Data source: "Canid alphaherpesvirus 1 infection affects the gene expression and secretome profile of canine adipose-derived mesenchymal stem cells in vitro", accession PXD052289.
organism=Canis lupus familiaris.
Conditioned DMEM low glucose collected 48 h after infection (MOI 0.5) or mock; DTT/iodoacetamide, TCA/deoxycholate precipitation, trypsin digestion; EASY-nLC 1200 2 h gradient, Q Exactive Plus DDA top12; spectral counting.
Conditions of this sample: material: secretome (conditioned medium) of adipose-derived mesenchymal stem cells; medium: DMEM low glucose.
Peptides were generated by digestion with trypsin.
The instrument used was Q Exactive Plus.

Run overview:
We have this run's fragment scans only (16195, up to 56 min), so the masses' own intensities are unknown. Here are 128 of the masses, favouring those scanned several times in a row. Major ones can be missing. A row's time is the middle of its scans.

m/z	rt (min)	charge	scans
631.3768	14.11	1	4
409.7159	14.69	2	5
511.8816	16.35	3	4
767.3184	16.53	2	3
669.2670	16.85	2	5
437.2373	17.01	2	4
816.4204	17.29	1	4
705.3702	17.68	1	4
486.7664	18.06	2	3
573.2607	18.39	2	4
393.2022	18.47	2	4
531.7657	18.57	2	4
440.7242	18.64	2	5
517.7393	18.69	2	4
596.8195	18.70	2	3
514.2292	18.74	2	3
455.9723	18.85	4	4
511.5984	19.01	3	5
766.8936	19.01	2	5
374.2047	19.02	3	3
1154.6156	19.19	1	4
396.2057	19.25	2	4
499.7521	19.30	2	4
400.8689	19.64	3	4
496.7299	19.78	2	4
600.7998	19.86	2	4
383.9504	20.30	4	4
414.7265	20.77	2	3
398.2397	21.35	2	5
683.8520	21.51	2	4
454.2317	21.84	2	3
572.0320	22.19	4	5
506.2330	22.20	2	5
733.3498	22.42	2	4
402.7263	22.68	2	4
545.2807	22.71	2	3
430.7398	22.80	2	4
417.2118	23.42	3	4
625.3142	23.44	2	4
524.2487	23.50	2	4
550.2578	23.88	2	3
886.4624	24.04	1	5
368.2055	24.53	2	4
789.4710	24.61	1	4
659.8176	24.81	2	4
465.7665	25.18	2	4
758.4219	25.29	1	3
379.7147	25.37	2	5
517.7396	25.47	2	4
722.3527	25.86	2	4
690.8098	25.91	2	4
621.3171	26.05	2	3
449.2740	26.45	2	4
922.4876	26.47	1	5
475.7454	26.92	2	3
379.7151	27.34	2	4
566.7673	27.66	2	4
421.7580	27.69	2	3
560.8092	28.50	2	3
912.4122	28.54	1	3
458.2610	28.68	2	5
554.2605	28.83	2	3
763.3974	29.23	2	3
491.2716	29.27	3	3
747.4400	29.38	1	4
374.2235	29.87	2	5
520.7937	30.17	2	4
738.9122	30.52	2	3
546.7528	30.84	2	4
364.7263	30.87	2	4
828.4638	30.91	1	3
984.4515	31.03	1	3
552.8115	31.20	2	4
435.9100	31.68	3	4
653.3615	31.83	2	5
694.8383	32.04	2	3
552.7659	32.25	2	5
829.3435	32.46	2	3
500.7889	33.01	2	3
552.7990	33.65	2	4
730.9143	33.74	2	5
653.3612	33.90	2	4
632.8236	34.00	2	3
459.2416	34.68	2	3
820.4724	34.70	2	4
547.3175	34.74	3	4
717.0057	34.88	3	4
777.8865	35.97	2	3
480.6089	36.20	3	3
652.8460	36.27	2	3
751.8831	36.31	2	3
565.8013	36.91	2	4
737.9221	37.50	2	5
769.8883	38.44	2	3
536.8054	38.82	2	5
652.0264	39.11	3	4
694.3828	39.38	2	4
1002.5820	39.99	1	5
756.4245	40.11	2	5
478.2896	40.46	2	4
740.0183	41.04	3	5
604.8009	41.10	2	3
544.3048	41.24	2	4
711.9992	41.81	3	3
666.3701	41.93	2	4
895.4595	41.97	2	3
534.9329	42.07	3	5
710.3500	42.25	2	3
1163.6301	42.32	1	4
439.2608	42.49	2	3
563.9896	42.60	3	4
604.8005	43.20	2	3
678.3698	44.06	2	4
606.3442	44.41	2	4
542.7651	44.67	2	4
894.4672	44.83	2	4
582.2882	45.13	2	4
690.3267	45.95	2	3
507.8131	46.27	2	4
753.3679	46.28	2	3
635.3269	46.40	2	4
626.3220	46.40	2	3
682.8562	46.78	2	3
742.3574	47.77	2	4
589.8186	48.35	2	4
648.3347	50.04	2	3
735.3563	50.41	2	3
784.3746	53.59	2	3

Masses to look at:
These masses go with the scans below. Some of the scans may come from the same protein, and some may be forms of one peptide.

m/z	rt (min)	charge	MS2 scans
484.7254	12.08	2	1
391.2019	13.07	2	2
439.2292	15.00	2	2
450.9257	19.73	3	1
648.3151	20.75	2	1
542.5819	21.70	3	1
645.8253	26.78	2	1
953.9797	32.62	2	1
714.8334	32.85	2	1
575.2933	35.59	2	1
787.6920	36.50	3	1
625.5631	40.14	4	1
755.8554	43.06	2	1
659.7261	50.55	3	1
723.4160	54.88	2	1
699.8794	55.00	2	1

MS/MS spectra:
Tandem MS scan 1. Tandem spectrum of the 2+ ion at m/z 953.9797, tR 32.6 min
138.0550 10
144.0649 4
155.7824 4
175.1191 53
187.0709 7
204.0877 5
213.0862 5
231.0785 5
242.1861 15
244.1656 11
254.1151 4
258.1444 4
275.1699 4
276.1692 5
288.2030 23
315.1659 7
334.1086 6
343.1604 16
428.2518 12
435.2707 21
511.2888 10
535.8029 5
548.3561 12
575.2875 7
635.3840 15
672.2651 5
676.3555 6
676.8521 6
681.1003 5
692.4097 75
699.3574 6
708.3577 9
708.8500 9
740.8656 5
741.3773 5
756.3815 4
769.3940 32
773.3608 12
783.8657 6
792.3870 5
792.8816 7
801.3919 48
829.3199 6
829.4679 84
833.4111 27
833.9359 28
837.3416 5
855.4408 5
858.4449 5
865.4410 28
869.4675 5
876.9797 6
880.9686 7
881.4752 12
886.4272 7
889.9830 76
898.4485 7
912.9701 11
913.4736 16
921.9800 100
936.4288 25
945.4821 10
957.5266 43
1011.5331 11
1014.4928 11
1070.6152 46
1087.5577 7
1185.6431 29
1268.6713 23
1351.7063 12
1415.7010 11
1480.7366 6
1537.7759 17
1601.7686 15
Peptide call: LKGEM(ox)M(ox)DLQHGSLFLR [almost certain, 99%]
Source protein: L-lactate dehydrogenase (LDHA, A0A8C0PCN9)
What each peak is: y1+ 175.12 | y2+ 288.20 | y3+ 435.27 | y4+ 548.36 | y5+ 635.38 | y6+ 692.41 | y7+ 829.47 | y8+ 957.53 | y9+ 1070.62 | y9++ 535.80 | y10+ 1185.64 | b2+ 242.19 | b4+ 428.25 | b5+ 575.29 | b7+ 837.34 | y11-CH4SO+ 1268.67 | y12-CH4SO+ 1415.70 | y14-CH4SO+ 1601.77 | b5-CH4SO+ 511.29 | b9-CH4SO+ 1014.49 | precursor-CH4SO++ 921.98 | int GE 187.07 | int GSL 258.14 | int KGE 315.17 | int GEM(ox) 334.11

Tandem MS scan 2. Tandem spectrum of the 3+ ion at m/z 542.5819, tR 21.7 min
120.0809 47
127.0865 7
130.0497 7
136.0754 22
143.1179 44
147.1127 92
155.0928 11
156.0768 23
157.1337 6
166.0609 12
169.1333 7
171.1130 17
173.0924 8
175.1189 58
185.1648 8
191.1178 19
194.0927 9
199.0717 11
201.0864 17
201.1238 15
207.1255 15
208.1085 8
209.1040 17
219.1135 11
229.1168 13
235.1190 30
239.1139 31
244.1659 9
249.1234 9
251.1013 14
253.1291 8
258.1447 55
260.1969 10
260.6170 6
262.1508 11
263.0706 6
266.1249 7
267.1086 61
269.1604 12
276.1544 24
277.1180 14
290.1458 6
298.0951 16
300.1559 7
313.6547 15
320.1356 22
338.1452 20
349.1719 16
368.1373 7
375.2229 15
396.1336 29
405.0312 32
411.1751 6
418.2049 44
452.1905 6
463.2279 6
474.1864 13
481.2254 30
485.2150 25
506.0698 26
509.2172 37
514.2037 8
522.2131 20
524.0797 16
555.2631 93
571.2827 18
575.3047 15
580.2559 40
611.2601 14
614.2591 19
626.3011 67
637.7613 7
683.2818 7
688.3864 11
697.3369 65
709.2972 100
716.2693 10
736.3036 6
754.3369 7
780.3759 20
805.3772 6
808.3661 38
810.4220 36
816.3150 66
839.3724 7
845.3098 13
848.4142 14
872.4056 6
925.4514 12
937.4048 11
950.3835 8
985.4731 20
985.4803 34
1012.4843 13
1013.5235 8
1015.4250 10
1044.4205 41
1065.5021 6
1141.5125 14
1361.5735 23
Peptide call: HEAFESDLAAHQDR [almost certain, 99%]
Source protein: F-actin cross-linking protein (ACTN1, A0A8I3RT50)
What each peak is: y1+ 175.12 | y2+ 290.15 | y3+ 418.20 | y4+ 555.26 | y5+ 626.30 | y5++ 313.65 | y6+ 697.34 | y6++ 349.17 | y7+ 810.42 | y8+ 925.45 | y8++ 463.23 | y9+ 1012.48 | y10+ 1141.51 | b2+ 267.11 | b3+ 338.15 | b4+ 485.22 | b5+ 614.26 | b7+ 816.32 | b3-H2O+ 320.14 | b6-H2O+ 683.28 | a2+ 239.11 | int DLA 300.16 | int AHQD 452.19 | imm(F) 120.08

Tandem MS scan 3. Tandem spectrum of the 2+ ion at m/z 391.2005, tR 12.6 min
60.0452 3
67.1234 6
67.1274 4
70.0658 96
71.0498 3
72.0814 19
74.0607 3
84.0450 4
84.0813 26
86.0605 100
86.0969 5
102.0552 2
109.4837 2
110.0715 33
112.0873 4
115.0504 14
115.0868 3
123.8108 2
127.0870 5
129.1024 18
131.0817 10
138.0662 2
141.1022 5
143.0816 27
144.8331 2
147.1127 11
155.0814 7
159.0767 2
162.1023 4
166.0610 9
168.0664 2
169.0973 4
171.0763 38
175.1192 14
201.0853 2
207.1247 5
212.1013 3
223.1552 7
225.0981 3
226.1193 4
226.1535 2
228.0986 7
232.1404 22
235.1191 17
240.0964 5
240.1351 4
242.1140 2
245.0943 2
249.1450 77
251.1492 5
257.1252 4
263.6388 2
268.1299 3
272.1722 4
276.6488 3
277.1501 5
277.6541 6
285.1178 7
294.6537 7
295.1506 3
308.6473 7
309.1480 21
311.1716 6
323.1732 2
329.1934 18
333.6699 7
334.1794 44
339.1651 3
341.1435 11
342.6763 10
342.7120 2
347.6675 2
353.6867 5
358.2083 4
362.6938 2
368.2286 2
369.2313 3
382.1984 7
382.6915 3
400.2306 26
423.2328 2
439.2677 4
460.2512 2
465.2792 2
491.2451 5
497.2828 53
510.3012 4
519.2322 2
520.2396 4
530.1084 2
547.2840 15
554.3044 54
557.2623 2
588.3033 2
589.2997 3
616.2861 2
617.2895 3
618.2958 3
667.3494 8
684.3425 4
Peptide call: (ac)-QGGPQPR [almost certain, 99%]
Source protein: Plakophilin-3 (PKP3, A0A8C0RE99)
What each peak is: y1+ 175.12 | y2+ 272.17 | y3+ 400.23 | y4+ 497.28 | y4++ 249.15 | y5+ 554.30 | y5++ 277.65 | b1+ 171.08 | b2+ 228.10 | b3+ 285.12 | a1+ 143.08 | a3+ 257.13 | precursor-H2O++ 382.20 | precursor-NH3++ 382.69 | int GG 115.05 | int GP-CO 127.09 | int GP 155.08 | int GGP 212.10 | int PQ 226.12 | int PQP 323.17 | imm(P) 70.07 | imm(Q-NH3) 84.05 | imm(R-NH3) 112.09
Likely co-fragmented peptide: KPAAAAAPGSAEK/3 at m/z 390.22, with y1+ 147.11 | b2+ 226.15 | b4+ 368.23 | b5+ 439.27 | y5+ 491.25 | b6+ 510.30

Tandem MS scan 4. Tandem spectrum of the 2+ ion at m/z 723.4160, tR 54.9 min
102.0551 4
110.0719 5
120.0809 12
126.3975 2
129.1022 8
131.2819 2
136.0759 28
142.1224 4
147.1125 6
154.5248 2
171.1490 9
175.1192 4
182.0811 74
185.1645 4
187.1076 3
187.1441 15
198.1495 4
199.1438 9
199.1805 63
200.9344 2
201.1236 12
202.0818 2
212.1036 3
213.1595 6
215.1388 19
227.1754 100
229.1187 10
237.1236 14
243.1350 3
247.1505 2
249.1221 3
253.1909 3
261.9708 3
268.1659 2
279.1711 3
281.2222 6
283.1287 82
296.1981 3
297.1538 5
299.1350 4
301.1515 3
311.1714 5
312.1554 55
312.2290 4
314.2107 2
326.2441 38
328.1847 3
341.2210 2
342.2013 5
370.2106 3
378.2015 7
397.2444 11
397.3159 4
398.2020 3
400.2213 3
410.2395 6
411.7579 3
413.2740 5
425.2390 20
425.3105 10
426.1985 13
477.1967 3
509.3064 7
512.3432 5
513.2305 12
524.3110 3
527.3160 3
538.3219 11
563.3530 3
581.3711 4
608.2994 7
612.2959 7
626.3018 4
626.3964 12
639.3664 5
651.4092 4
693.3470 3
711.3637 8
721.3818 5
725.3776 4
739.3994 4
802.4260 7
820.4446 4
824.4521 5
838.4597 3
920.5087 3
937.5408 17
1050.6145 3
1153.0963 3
Peptide call: LLVVSNPVDILTY [about even, 50%]; alternatively IIVVSNPVDILTY [about even, 50%]
These differ only by I and L, which have the same mass.
Source protein: L-lactate dehydrogenase (LDHA, A0A8C0PCN9)
What each peak is for the leading candidate: y1+ 182.08 | y2+ 283.13 | y7+ 820.44 | b2+ 227.18 | b3+ 326.24 | b4+ 425.31 | b5+ 512.34 | b9+ 937.54 | b10+ 1050.61 | y3-H2O+ 378.20 | y7-H2O+ 802.43 | b9-NH3+ 920.51 | a2+ 199.18 | a4+ 397.32 | int VV-CO 171.15 | int LV-CO 185.16 | int VS 187.11 | int LT-CO 187.14 | int VV 199.14 | int DI-CO 201.12 | int SN 202.08 | int NP 212.10 | int LV 213.16 | int LT 215.14 | int DI 229.12 | int SNP 299.14 | int VSN 301.15 | int NPV 311.17 | int PVD 312.16 | int LVV 312.23 | int VDI 328.18 | int DIL 342.20 | int VSNP 398.20 | int VVSN 400.22 | int PVDI 425.24 | int NPVD 426.20 | int PVDIL 538.32 | int PVDILT 639.37 | imm(Y) 136.08

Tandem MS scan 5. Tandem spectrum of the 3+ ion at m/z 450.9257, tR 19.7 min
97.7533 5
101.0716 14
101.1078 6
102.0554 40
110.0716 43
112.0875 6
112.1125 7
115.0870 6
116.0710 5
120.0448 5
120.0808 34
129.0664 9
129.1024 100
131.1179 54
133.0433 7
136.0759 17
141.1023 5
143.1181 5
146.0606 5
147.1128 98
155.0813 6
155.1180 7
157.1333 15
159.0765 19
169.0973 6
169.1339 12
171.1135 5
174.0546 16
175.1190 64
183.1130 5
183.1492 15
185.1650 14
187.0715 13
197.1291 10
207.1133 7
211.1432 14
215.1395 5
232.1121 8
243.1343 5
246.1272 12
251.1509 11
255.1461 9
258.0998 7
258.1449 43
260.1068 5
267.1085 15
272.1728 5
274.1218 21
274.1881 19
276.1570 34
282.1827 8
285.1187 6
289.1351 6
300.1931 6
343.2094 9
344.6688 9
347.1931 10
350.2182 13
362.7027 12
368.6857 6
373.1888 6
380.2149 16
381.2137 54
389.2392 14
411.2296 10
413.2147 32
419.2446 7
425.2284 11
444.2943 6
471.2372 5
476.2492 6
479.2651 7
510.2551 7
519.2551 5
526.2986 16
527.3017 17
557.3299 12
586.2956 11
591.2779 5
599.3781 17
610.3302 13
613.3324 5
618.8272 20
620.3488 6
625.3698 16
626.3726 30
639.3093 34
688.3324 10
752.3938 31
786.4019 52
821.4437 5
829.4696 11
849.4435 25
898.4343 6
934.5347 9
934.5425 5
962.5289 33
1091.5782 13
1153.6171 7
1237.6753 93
Peptide call: no peptide assigned

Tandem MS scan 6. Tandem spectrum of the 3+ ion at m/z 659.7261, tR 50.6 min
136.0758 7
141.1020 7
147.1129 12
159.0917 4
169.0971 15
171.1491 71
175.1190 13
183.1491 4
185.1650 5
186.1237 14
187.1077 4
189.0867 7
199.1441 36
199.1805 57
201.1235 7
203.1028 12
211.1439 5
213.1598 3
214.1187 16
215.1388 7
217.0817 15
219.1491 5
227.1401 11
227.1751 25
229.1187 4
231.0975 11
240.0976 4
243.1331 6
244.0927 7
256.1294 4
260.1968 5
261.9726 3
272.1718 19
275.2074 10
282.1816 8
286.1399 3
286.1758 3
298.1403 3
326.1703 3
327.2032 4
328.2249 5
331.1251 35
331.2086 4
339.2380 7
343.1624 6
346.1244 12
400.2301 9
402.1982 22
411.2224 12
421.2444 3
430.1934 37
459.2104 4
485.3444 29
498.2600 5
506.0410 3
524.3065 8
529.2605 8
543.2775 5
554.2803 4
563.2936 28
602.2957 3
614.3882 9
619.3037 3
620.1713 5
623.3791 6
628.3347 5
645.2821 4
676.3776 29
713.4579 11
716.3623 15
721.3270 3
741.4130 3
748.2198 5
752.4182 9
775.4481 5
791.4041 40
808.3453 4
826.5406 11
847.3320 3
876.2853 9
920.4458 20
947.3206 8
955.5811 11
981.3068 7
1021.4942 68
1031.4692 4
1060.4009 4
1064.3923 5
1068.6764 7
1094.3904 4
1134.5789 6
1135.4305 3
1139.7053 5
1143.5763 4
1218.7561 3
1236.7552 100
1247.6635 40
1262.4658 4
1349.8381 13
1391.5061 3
Peptide call: VVSENVIPALELVEPIKK [almost certain, 99%]
Source protein: Prosaposin (A0A8C0N508)
What each peak is: y1+ 147.11 | y2+ 275.21 | y4+ 485.34 | y5+ 614.39 | y6+ 713.46 | y7+ 826.54 | y8+ 955.58 | y10+ 1139.71 | y11+ 1236.76 | y12+ 1349.84 | b2+ 199.14 | b3+ 286.18 | b5+ 529.26 | b6+ 628.33 | b7+ 741.41 | y11-H2O+ 1218.76 | a2+ 171.15 | int IPA 282.18 | int VEP 326.17 | int NVI 327.20 | int SEN 331.13 | int PIK 339.24 | int ENV 343.16 | int PALE 411.22 | int VSEN 430.19 | int PALEL 524.31 | int PALELV 623.38

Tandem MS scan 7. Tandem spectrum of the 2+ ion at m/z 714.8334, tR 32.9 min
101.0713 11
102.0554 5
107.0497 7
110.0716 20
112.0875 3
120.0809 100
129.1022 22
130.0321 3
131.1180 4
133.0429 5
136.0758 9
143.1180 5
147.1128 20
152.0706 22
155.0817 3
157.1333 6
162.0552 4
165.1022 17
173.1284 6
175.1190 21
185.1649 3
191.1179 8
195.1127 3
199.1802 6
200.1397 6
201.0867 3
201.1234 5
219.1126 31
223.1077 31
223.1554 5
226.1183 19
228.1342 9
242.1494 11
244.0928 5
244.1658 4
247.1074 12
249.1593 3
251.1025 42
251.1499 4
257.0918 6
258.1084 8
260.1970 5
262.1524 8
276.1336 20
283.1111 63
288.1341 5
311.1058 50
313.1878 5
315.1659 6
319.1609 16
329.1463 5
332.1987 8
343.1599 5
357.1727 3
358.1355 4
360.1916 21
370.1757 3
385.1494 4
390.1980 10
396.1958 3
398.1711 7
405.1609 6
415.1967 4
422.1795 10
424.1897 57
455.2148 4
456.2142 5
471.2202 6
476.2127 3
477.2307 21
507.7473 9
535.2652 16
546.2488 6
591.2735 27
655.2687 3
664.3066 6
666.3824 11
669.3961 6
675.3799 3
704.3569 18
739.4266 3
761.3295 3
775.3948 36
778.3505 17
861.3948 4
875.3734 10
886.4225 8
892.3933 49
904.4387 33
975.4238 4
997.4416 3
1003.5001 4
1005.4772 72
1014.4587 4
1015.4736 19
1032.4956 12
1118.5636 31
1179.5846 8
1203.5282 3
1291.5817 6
Peptide call: M(ox)YIINNEIC(cam)SR [almost certain, 99%]
Source protein: Microfibril associated protein 5 (MFAP5, A0A8I3Q7F2)
What each peak is: y1+ 175.12 | y2+ 262.15 | y3+ 422.18 | y4+ 535.27 | y5+ 664.31 | y6+ 778.35 | y7+ 892.39 | y8+ 1005.48 | y9+ 1118.56 | b2+ 311.11 | b3+ 424.19 | y6-NH3+ 761.33 | y7-NH3+ 875.37 | b2-CH4SO+ 247.11 | b3-CH4SO+ 360.19 | a2+ 283.11 | a3+ 396.20 | int NNE 358.14 | int INNE 471.22 | imm(E) 102.06 | imm(R-NH3) 112.09 | imm(C(cam)) 133.04 | imm(Y) 136.08

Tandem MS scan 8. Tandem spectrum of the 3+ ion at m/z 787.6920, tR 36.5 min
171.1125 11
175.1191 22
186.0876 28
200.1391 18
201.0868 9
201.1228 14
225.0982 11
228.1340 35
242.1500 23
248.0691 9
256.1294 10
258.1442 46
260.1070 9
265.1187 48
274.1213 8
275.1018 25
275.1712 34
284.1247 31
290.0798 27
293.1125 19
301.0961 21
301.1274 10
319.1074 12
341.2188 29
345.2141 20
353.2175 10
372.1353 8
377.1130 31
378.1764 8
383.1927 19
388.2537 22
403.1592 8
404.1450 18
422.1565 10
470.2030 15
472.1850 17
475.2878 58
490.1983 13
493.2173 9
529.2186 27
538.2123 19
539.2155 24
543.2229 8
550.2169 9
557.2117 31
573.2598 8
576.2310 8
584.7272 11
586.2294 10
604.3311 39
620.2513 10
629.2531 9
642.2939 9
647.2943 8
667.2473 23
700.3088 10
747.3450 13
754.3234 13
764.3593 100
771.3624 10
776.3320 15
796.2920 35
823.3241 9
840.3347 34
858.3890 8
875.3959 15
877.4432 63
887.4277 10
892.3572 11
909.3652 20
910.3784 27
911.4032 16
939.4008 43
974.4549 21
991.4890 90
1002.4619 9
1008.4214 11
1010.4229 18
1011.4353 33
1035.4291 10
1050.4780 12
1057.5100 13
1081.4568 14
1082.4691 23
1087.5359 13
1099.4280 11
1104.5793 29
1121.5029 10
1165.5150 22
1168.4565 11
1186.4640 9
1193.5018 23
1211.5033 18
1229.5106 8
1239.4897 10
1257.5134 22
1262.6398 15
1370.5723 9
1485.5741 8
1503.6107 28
Peptide call: GQM(ox)SHPGEVC(cam)SALNLC(cam)ESLQK [almost certain, 99%]
Source protein: Prosaposin (A0A8C0N508)
What each peak is: y2+ 275.17 | y3+ 388.25 | y4+ 475.29 | y5+ 604.33 | y6+ 764.36 | y7+ 877.44 | y8+ 991.49 | y9+ 1104.58 | y11+ 1262.64 | b2+ 186.09 | b5+ 557.21 | b8+ 840.33 | b9+ 939.40 | b9++ 470.20 | b10+ 1099.43 | b10++ 550.22 | b11+ 1186.46 | b12+ 1257.51 | b12++ 629.25 | b13+ 1370.57 | y2-NH3+ 258.14 | y8-NH3+ 974.45 | y9-NH3+ 1087.54 | b5-CH4SO+ 493.22 | b7-CH4SO+ 647.29 | b8-CH4SO+ 776.33 | b9-CH4SO+ 875.40 | b11-H2O+ 1168.46 | b11-H2O++ 584.73 | b12-CH4SO+ 1193.50 | b12-H2O+ 1239.49 | b12-H2O++ 620.25 | b19-NH3++ 1035.43 | a5+ 529.22 | a9+ 911.40 | a12+ 1229.51 | int LN-CO 200.14 | int SL 201.12 | int SH 225.10 | int LN 228.13 | int LQ 242.15 | int C(cam)S 248.07 | int VC(cam) 260.11 | int LC(cam) 274.12 | int PGE 284.12 | int C(cam)E 290.08 | int C(cam)SA-H2O 301.10 | int C(cam)SA 319.11 | int LNL 341.22 | int M(ox)SH 372.14 | int C(cam)ES 377.11 | int PGEV 383.19 | int LC(cam)ES 490.20 | int PGEVC(cam) 543.22

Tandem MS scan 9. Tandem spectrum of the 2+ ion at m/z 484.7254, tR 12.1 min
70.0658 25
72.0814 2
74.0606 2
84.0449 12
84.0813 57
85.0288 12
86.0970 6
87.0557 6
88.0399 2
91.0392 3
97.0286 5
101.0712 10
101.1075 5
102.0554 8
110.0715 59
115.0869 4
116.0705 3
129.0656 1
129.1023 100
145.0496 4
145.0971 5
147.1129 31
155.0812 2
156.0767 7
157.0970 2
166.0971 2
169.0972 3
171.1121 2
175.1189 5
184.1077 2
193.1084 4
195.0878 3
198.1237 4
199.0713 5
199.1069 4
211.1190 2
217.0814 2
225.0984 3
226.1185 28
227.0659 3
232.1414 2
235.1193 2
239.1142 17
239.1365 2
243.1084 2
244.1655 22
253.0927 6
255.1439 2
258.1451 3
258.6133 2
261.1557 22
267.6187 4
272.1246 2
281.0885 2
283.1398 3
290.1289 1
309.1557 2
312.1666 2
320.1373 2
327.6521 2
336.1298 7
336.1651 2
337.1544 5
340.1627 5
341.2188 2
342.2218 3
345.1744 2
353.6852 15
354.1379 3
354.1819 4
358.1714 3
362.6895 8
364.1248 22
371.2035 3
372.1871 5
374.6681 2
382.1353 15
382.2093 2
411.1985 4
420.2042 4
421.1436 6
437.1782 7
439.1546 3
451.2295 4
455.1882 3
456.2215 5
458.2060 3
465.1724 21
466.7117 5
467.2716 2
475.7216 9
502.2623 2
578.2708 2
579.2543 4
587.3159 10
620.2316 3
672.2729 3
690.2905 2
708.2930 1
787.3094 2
Peptide call: EDHTPQNK [highly likely, 95%]
Source protein: L-lactate dehydrogenase (LDHA, A0A8C0PCN9)
What each peak is: y1+ 147.11 | y2+ 261.16 | y5+ 587.32 | y6++ 362.69 | y7++ 420.20 | b3+ 382.14 | b6+ 708.29 | y1-H2O+ 129.10 | y3-H2O+ 371.20 | y3-NH3+ 372.19 | y6-H2O++ 353.69 | y7-H2O++ 411.20 | b2-H2O+ 227.07 | b3-H2O+ 364.12 | b4-H2O+ 465.17 | b6-H2O+ 690.29 | a1+ 102.06 | a2+ 217.08 | a3+ 354.14 | precursor-H2O++ 475.72 | int HTP 336.17 | int PQN 340.16 | imm(P) 70.07 | imm(T) 74.06 | imm(E-H2O) 84.04 | imm(K-NH3) 84.08 | imm(N) 87.06 | imm(D) 88.04 | imm(Q) 101.07 | imm(K) 101.11 | imm(H) 110.07

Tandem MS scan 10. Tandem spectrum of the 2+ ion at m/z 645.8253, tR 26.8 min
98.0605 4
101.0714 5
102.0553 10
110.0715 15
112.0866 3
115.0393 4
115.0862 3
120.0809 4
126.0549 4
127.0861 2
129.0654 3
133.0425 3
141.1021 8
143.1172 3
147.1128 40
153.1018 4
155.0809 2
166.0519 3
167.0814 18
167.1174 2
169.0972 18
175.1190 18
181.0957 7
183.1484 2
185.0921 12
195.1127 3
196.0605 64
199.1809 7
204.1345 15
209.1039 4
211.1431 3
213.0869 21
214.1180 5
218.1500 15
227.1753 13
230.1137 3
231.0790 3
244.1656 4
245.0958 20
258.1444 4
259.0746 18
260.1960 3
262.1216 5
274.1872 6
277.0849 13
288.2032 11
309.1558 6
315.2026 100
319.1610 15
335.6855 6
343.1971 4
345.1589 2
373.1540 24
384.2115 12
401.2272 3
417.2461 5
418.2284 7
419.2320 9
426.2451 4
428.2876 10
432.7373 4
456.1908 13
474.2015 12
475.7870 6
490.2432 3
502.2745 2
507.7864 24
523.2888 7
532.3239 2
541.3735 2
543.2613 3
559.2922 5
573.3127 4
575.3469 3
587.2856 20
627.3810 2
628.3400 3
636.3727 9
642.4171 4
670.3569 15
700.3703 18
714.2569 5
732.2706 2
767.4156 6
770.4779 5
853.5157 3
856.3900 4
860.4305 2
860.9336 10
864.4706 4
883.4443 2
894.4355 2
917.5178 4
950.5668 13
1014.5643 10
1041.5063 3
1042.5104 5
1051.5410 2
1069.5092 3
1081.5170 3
Peptide call: EM(ox)PM(ox)QTLIPAK [almost certain, 99%]
Source protein: Prosaposin (A0A8C0N508)
What each peak is: y1+ 147.11 | y2+ 218.15 | y3+ 315.20 | y4+ 428.29 | y5+ 541.37 | y6+ 642.42 | y7+ 770.48 | y8+ 917.52 | y9+ 1014.56 | y9++ 507.79 | b2+ 277.08 | y8-CH4SO+ 853.52 | y9-CH4SO+ 950.57 | y9-CH4SO++ 475.79 | b2-CH4SO+ 213.09 | b2-H2O+ 259.07 | b6-H2O+ 732.27 | a1+ 102.06 | int QTL 343.20 | int PM(ox)Q 373.15 | int PM(ox)QT 474.20 | int PM(ox)QTL 587.29 | int PM(ox)QTLI 700.37 | imm(Q) 101.07

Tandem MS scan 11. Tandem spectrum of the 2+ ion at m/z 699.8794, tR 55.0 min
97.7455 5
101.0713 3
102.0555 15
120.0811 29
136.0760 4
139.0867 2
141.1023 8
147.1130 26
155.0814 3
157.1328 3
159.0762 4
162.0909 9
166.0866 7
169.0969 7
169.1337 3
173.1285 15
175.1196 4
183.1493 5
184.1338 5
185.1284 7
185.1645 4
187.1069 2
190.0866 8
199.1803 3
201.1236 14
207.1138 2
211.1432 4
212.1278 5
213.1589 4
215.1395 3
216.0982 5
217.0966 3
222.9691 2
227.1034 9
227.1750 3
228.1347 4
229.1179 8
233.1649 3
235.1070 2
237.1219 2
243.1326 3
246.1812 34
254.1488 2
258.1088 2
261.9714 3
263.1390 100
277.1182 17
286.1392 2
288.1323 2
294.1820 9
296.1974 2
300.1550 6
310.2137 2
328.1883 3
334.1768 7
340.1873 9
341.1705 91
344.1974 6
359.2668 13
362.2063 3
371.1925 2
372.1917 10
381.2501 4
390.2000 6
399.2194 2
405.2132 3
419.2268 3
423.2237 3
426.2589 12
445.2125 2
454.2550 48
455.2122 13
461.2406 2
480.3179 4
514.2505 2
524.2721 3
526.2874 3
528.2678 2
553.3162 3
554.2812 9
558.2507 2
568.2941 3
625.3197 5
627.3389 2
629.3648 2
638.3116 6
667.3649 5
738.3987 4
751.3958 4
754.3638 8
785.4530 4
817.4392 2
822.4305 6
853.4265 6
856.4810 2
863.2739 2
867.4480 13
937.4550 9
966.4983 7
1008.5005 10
Peptide call: IPELDVAEVVAPF [almost certain, 99%]
Source protein: Prosaposin (A0A8C0N508)
What each peak is: y1+ 166.09 | y2+ 263.14 | y3+ 334.18 | b2+ 211.14 | b3+ 340.19 | b5+ 568.29 | b6+ 667.36 | b7+ 738.40 | b8+ 867.45 | b9+ 966.50 | a2+ 183.15 | int DVA 286.14 | int VAE 300.16 | int LDV 328.19 | int PELD 455.21 | int PELDV 554.28 | int PELDVA 625.32 | imm(E) 102.06 | imm(F) 120.08

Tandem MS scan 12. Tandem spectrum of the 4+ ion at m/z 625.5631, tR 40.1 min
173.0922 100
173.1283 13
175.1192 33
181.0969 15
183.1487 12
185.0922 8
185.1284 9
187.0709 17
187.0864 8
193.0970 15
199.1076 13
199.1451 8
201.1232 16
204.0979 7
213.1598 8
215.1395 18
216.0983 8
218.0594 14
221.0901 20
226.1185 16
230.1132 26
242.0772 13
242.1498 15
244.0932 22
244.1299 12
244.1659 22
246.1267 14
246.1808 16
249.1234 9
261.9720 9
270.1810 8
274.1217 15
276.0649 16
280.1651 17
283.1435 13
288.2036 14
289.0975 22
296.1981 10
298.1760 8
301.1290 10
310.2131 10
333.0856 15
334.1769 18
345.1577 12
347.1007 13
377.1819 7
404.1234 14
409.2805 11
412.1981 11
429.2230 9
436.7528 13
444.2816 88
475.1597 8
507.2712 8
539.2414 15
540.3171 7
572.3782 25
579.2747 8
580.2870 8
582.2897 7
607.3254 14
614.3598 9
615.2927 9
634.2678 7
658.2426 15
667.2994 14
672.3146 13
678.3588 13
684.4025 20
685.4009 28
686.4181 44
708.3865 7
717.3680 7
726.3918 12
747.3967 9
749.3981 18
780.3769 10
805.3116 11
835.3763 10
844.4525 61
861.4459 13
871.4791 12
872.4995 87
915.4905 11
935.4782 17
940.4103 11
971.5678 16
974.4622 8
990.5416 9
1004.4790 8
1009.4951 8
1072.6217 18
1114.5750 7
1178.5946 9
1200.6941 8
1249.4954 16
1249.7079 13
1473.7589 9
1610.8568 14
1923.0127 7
Peptide call: TAADC(cam)GALQHC(cam)LQTVWNKPTVK at M+1 [almost certain, 99%]
Source protein: Prosaposin (A0A8C0N508)
What each peak is: y2+ 246.18 | y4+ 444.28 | y5+ 572.38 | y6+ 686.42 | y7+ 872.50 | y7++ 436.75 | y8+ 971.57 | y9+ 1072.62 | y13+ 1610.86 | y16+ 1923.01 | y17++ 990.54 | y20++++ 582.29 | b2+ 173.09 | b3+ 244.13 | y14-NH3++ 861.45 | b3-H2O+ 226.12 | int GAL 242.15 | int PTV-H2O 280.17 | int C(cam)GA 289.10 | int PTV 298.18 | int DC(cam)G 333.09 | int ADC(cam) 347.10 | int ADC(cam)G 404.12 | int WNK 429.22 | int LQHC(cam) 539.24

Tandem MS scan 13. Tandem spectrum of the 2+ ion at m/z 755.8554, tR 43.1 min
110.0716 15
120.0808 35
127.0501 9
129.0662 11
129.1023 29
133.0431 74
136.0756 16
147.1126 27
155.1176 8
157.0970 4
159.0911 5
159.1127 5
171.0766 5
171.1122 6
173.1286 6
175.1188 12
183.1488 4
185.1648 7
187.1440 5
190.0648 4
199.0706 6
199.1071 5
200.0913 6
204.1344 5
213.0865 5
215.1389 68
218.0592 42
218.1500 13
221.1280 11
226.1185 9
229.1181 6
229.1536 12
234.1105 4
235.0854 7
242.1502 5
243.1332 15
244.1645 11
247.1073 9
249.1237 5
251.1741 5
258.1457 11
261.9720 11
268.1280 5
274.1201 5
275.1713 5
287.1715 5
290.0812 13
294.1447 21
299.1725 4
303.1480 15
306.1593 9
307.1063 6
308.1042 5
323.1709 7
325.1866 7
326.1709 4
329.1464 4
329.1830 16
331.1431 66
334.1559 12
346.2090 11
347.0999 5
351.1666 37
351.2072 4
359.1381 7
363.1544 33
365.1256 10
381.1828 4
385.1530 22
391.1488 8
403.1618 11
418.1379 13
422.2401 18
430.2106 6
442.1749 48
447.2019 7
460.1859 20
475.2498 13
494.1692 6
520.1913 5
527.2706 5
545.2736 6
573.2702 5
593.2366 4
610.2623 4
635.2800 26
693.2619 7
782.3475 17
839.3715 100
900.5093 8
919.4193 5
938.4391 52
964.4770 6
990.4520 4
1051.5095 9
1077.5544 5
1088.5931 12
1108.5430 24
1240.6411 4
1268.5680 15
Peptide call: EIC(cam)GLVGFC(cam)EQAK [almost certain, 99%]
Source protein: Prosaposin (A0A8C0N508)
What each peak is: y1+ 147.11 | y2+ 218.15 | y3+ 346.21 | y4+ 475.25 | y5+ 635.28 | y6+ 782.35 | y7+ 839.37 | y8+ 938.44 | y9+ 1051.51 | y10+ 1108.54 | y11+ 1268.57 | b2+ 243.13 | b3+ 403.16 | b4+ 460.19 | b5+ 573.27 | y1-H2O+ 129.10 | y3-NH3+ 329.18 | b3-H2O+ 385.15 | b4-H2O+ 442.17 | a2+ 215.14 | a5+ 545.27 | int EQA 329.15 | int IC(cam)G 331.14 | int GFC(cam) 365.13 | int C(cam)EQ 418.14 | int C(cam)GLV 430.21 | int GFC(cam)E 494.17 | imm(F) 120.08 | imm(C(cam)) 133.04

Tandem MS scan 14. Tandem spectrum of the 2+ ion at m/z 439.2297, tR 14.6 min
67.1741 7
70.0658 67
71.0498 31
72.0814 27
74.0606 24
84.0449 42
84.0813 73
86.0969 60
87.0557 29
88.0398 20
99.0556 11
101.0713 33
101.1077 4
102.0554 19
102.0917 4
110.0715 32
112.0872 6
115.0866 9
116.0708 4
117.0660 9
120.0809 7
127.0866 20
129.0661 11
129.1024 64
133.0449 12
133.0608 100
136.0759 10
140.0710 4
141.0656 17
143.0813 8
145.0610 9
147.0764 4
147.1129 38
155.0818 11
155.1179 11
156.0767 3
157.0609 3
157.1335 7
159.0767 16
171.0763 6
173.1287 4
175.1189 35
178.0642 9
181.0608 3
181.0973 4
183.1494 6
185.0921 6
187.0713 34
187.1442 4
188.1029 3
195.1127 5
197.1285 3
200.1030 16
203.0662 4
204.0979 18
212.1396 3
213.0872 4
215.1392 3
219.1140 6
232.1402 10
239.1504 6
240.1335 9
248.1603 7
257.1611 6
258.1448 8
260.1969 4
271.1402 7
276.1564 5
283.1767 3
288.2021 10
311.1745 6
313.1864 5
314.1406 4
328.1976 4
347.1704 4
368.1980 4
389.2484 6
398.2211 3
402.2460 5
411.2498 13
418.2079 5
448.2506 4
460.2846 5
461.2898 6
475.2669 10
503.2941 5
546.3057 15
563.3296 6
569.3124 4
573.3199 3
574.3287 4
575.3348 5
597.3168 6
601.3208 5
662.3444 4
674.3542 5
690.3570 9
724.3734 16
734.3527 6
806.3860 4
Peptide call: KQFAAQAN [almost certain, 98%]
Source protein: F-actin cross-linking protein (ACTN1, A0A8I3RT50)
What each peak is: y1+ 133.06 | y2+ 204.10 | b2+ 257.16 | b4+ 475.27 | b5+ 546.31 | y2-NH3+ 187.07 | b2-H2O+ 239.15 | b2-NH3+ 240.13 | a1+ 101.11 | imm(Q-NH3) 84.04 | imm(K-NH3) 84.08 | imm(N) 87.06 | imm(Q) 101.07 | imm(F) 120.08

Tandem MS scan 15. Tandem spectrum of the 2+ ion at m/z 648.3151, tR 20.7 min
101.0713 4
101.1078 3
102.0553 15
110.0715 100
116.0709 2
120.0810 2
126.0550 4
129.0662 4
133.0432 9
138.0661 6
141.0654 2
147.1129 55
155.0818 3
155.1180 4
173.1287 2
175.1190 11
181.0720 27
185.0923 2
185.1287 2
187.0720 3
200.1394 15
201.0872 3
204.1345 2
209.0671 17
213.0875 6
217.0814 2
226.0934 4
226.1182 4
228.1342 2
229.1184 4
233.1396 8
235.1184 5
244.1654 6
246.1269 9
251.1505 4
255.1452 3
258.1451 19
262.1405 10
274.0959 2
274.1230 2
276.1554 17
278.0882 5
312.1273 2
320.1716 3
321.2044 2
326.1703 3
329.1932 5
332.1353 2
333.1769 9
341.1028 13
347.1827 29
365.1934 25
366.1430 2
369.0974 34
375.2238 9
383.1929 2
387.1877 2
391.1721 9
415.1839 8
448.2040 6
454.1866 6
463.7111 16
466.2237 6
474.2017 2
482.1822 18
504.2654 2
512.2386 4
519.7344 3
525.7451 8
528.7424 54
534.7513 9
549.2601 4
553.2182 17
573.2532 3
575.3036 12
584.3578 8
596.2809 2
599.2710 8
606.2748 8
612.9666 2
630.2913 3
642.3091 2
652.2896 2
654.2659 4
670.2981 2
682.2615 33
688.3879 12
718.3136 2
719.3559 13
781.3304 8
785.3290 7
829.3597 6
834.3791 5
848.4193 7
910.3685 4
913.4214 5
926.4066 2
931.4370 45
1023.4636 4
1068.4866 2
Peptide call: NLHPDLGTDADK [almost certain, 99%]
Source protein: L-lactate dehydrogenase (LDHA, A0A8C0PCN9)
What each peak is: y1+ 147.11 | y2+ 262.14 | y3+ 333.18 | y4+ 448.20 | y6+ 606.27 | y7+ 719.36 | y8+ 834.38 | y9+ 931.44 | y9++ 466.22 | y10+ 1068.49 | y10++ 534.75 | b2+ 228.13 | b3+ 365.19 | b8+ 848.42 | y9-H2O+ 913.42 | y10-H2O++ 525.75 | b3-H2O+ 347.18 | a2+ 200.14 | int PDL 326.17 | int PDLG 383.19 | int DLGT 387.19 | int PDLGTD 599.27 | imm(K) 101.11 | imm(H) 110.07

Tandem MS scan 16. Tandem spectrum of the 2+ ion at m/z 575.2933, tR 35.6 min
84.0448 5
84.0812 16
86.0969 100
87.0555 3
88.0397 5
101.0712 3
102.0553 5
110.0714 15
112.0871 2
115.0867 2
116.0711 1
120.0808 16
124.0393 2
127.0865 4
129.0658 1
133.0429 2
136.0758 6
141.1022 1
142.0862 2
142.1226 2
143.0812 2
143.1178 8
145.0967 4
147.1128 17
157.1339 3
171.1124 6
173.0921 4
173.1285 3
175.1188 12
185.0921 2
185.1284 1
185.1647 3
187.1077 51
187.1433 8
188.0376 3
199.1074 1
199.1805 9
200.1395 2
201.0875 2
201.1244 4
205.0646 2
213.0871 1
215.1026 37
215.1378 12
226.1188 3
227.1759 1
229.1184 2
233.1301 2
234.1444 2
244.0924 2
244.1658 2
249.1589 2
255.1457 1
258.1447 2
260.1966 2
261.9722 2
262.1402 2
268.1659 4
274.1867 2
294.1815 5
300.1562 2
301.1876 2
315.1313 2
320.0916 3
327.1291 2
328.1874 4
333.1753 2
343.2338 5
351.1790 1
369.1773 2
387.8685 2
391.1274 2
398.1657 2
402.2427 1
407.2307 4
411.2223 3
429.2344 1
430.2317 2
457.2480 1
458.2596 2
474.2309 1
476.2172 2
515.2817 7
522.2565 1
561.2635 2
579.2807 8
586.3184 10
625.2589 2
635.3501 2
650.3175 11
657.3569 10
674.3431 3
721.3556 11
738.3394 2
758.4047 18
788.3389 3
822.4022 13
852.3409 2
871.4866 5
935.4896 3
Peptide call: DVITAAGDM(ox)LK [almost certain, 99%]
Source protein: Prosaposin (A0A8C0N508)
What each peak is: y1+ 147.11 | y2+ 260.20 | y3+ 407.23 | y4+ 522.26 | y5+ 579.28 | y6+ 650.32 | y7+ 721.36 | y8+ 822.40 | y9+ 935.49 | b2+ 215.10 | b3+ 328.19 | b4+ 429.23 | y3-CH4SO+ 343.23 | y4-CH4SO+ 458.26 | y5-CH4SO+ 515.28 | y6-CH4SO+ 586.32 | y7-CH4SO+ 657.36 | y8-CH4SO+ 758.40 | y9-CH4SO+ 871.49 | b4-H2O+ 411.22 | a1+ 88.04 | a2+ 187.11 | int AG-CO 101.07 | int AA-CO 115.09 | int AG 129.07 | int AA 143.08 | int TA-CO 145.10 | int TA 173.09 | int IT-CO 187.14 | int IT 215.14 | int AGD 244.09 | int AAGD 315.13 | int GDM(ox) 320.09 | int AGDM(ox) 391.13 | imm(K-NH3) 84.08 | imm(L/I) 86.10

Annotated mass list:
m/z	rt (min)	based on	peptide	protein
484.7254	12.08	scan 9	EDHTPQNK	LDHA
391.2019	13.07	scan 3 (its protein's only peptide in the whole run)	(ac)-QGGPQPR	PKP3 (rests on one peptide)
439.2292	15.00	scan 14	KQFAAQAN	ACTN1
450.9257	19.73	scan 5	unlabelled	-
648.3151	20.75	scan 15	NLHPDLGTDADK	LDHA
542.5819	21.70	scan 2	HEAFESDLAAHQDR	ACTN1
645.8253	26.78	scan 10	EM(ox)PM(ox)QTLIPAK	Prosaposin (A0A8C0N508)
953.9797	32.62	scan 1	LKGEM(ox)M(ox)DLQHGSLFLR	LDHA
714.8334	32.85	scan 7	M(ox)YIINNEIC(cam)SR	MFAP5
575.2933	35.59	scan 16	DVITAAGDM(ox)LK	Prosaposin (A0A8C0N508)
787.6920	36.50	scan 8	GQM(ox)SHPGEVC(cam)SALNLC(cam)ESLQK	Prosaposin (A0A8C0N508)
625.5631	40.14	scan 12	TAADC(cam)GALQHC(cam)LQTVWNKPTVK at M+1	Prosaposin (A0A8C0N508)
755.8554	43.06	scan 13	EIC(cam)GLVGFC(cam)EQAK	Prosaposin (A0A8C0N508)
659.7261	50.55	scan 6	VVSENVIPALELVEPIKK	Prosaposin (A0A8C0N508)
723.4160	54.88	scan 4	LLVVSNPVDILTY (I or L uncertain)	LDHA
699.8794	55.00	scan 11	IPELDVAEVVAPF	Prosaposin (A0A8C0N508)

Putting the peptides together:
- Scans 1, 4, 9 and 15: 4 peptides of L-lactate dehydrogenase (LDHA, A0A8C0PCN9). These scans cover residues 74-81, 117-132, 192-204 and 272-283 of its 391 residues.
- Scans 2 and 14: 2 peptides of F-actin cross-linking protein (ACTN1, A0A8I3RT50). These scans cover residues 479-492 and 675-682 of its 934 residues.
- Scans 6, 8, 10, 11, 12, 13 and 16: 7 peptides of Prosaposin (A0A8C0N508). These scans cover residues 38-59, 68-78, 123-143, 159-171 and 266-307 of its 527 residues.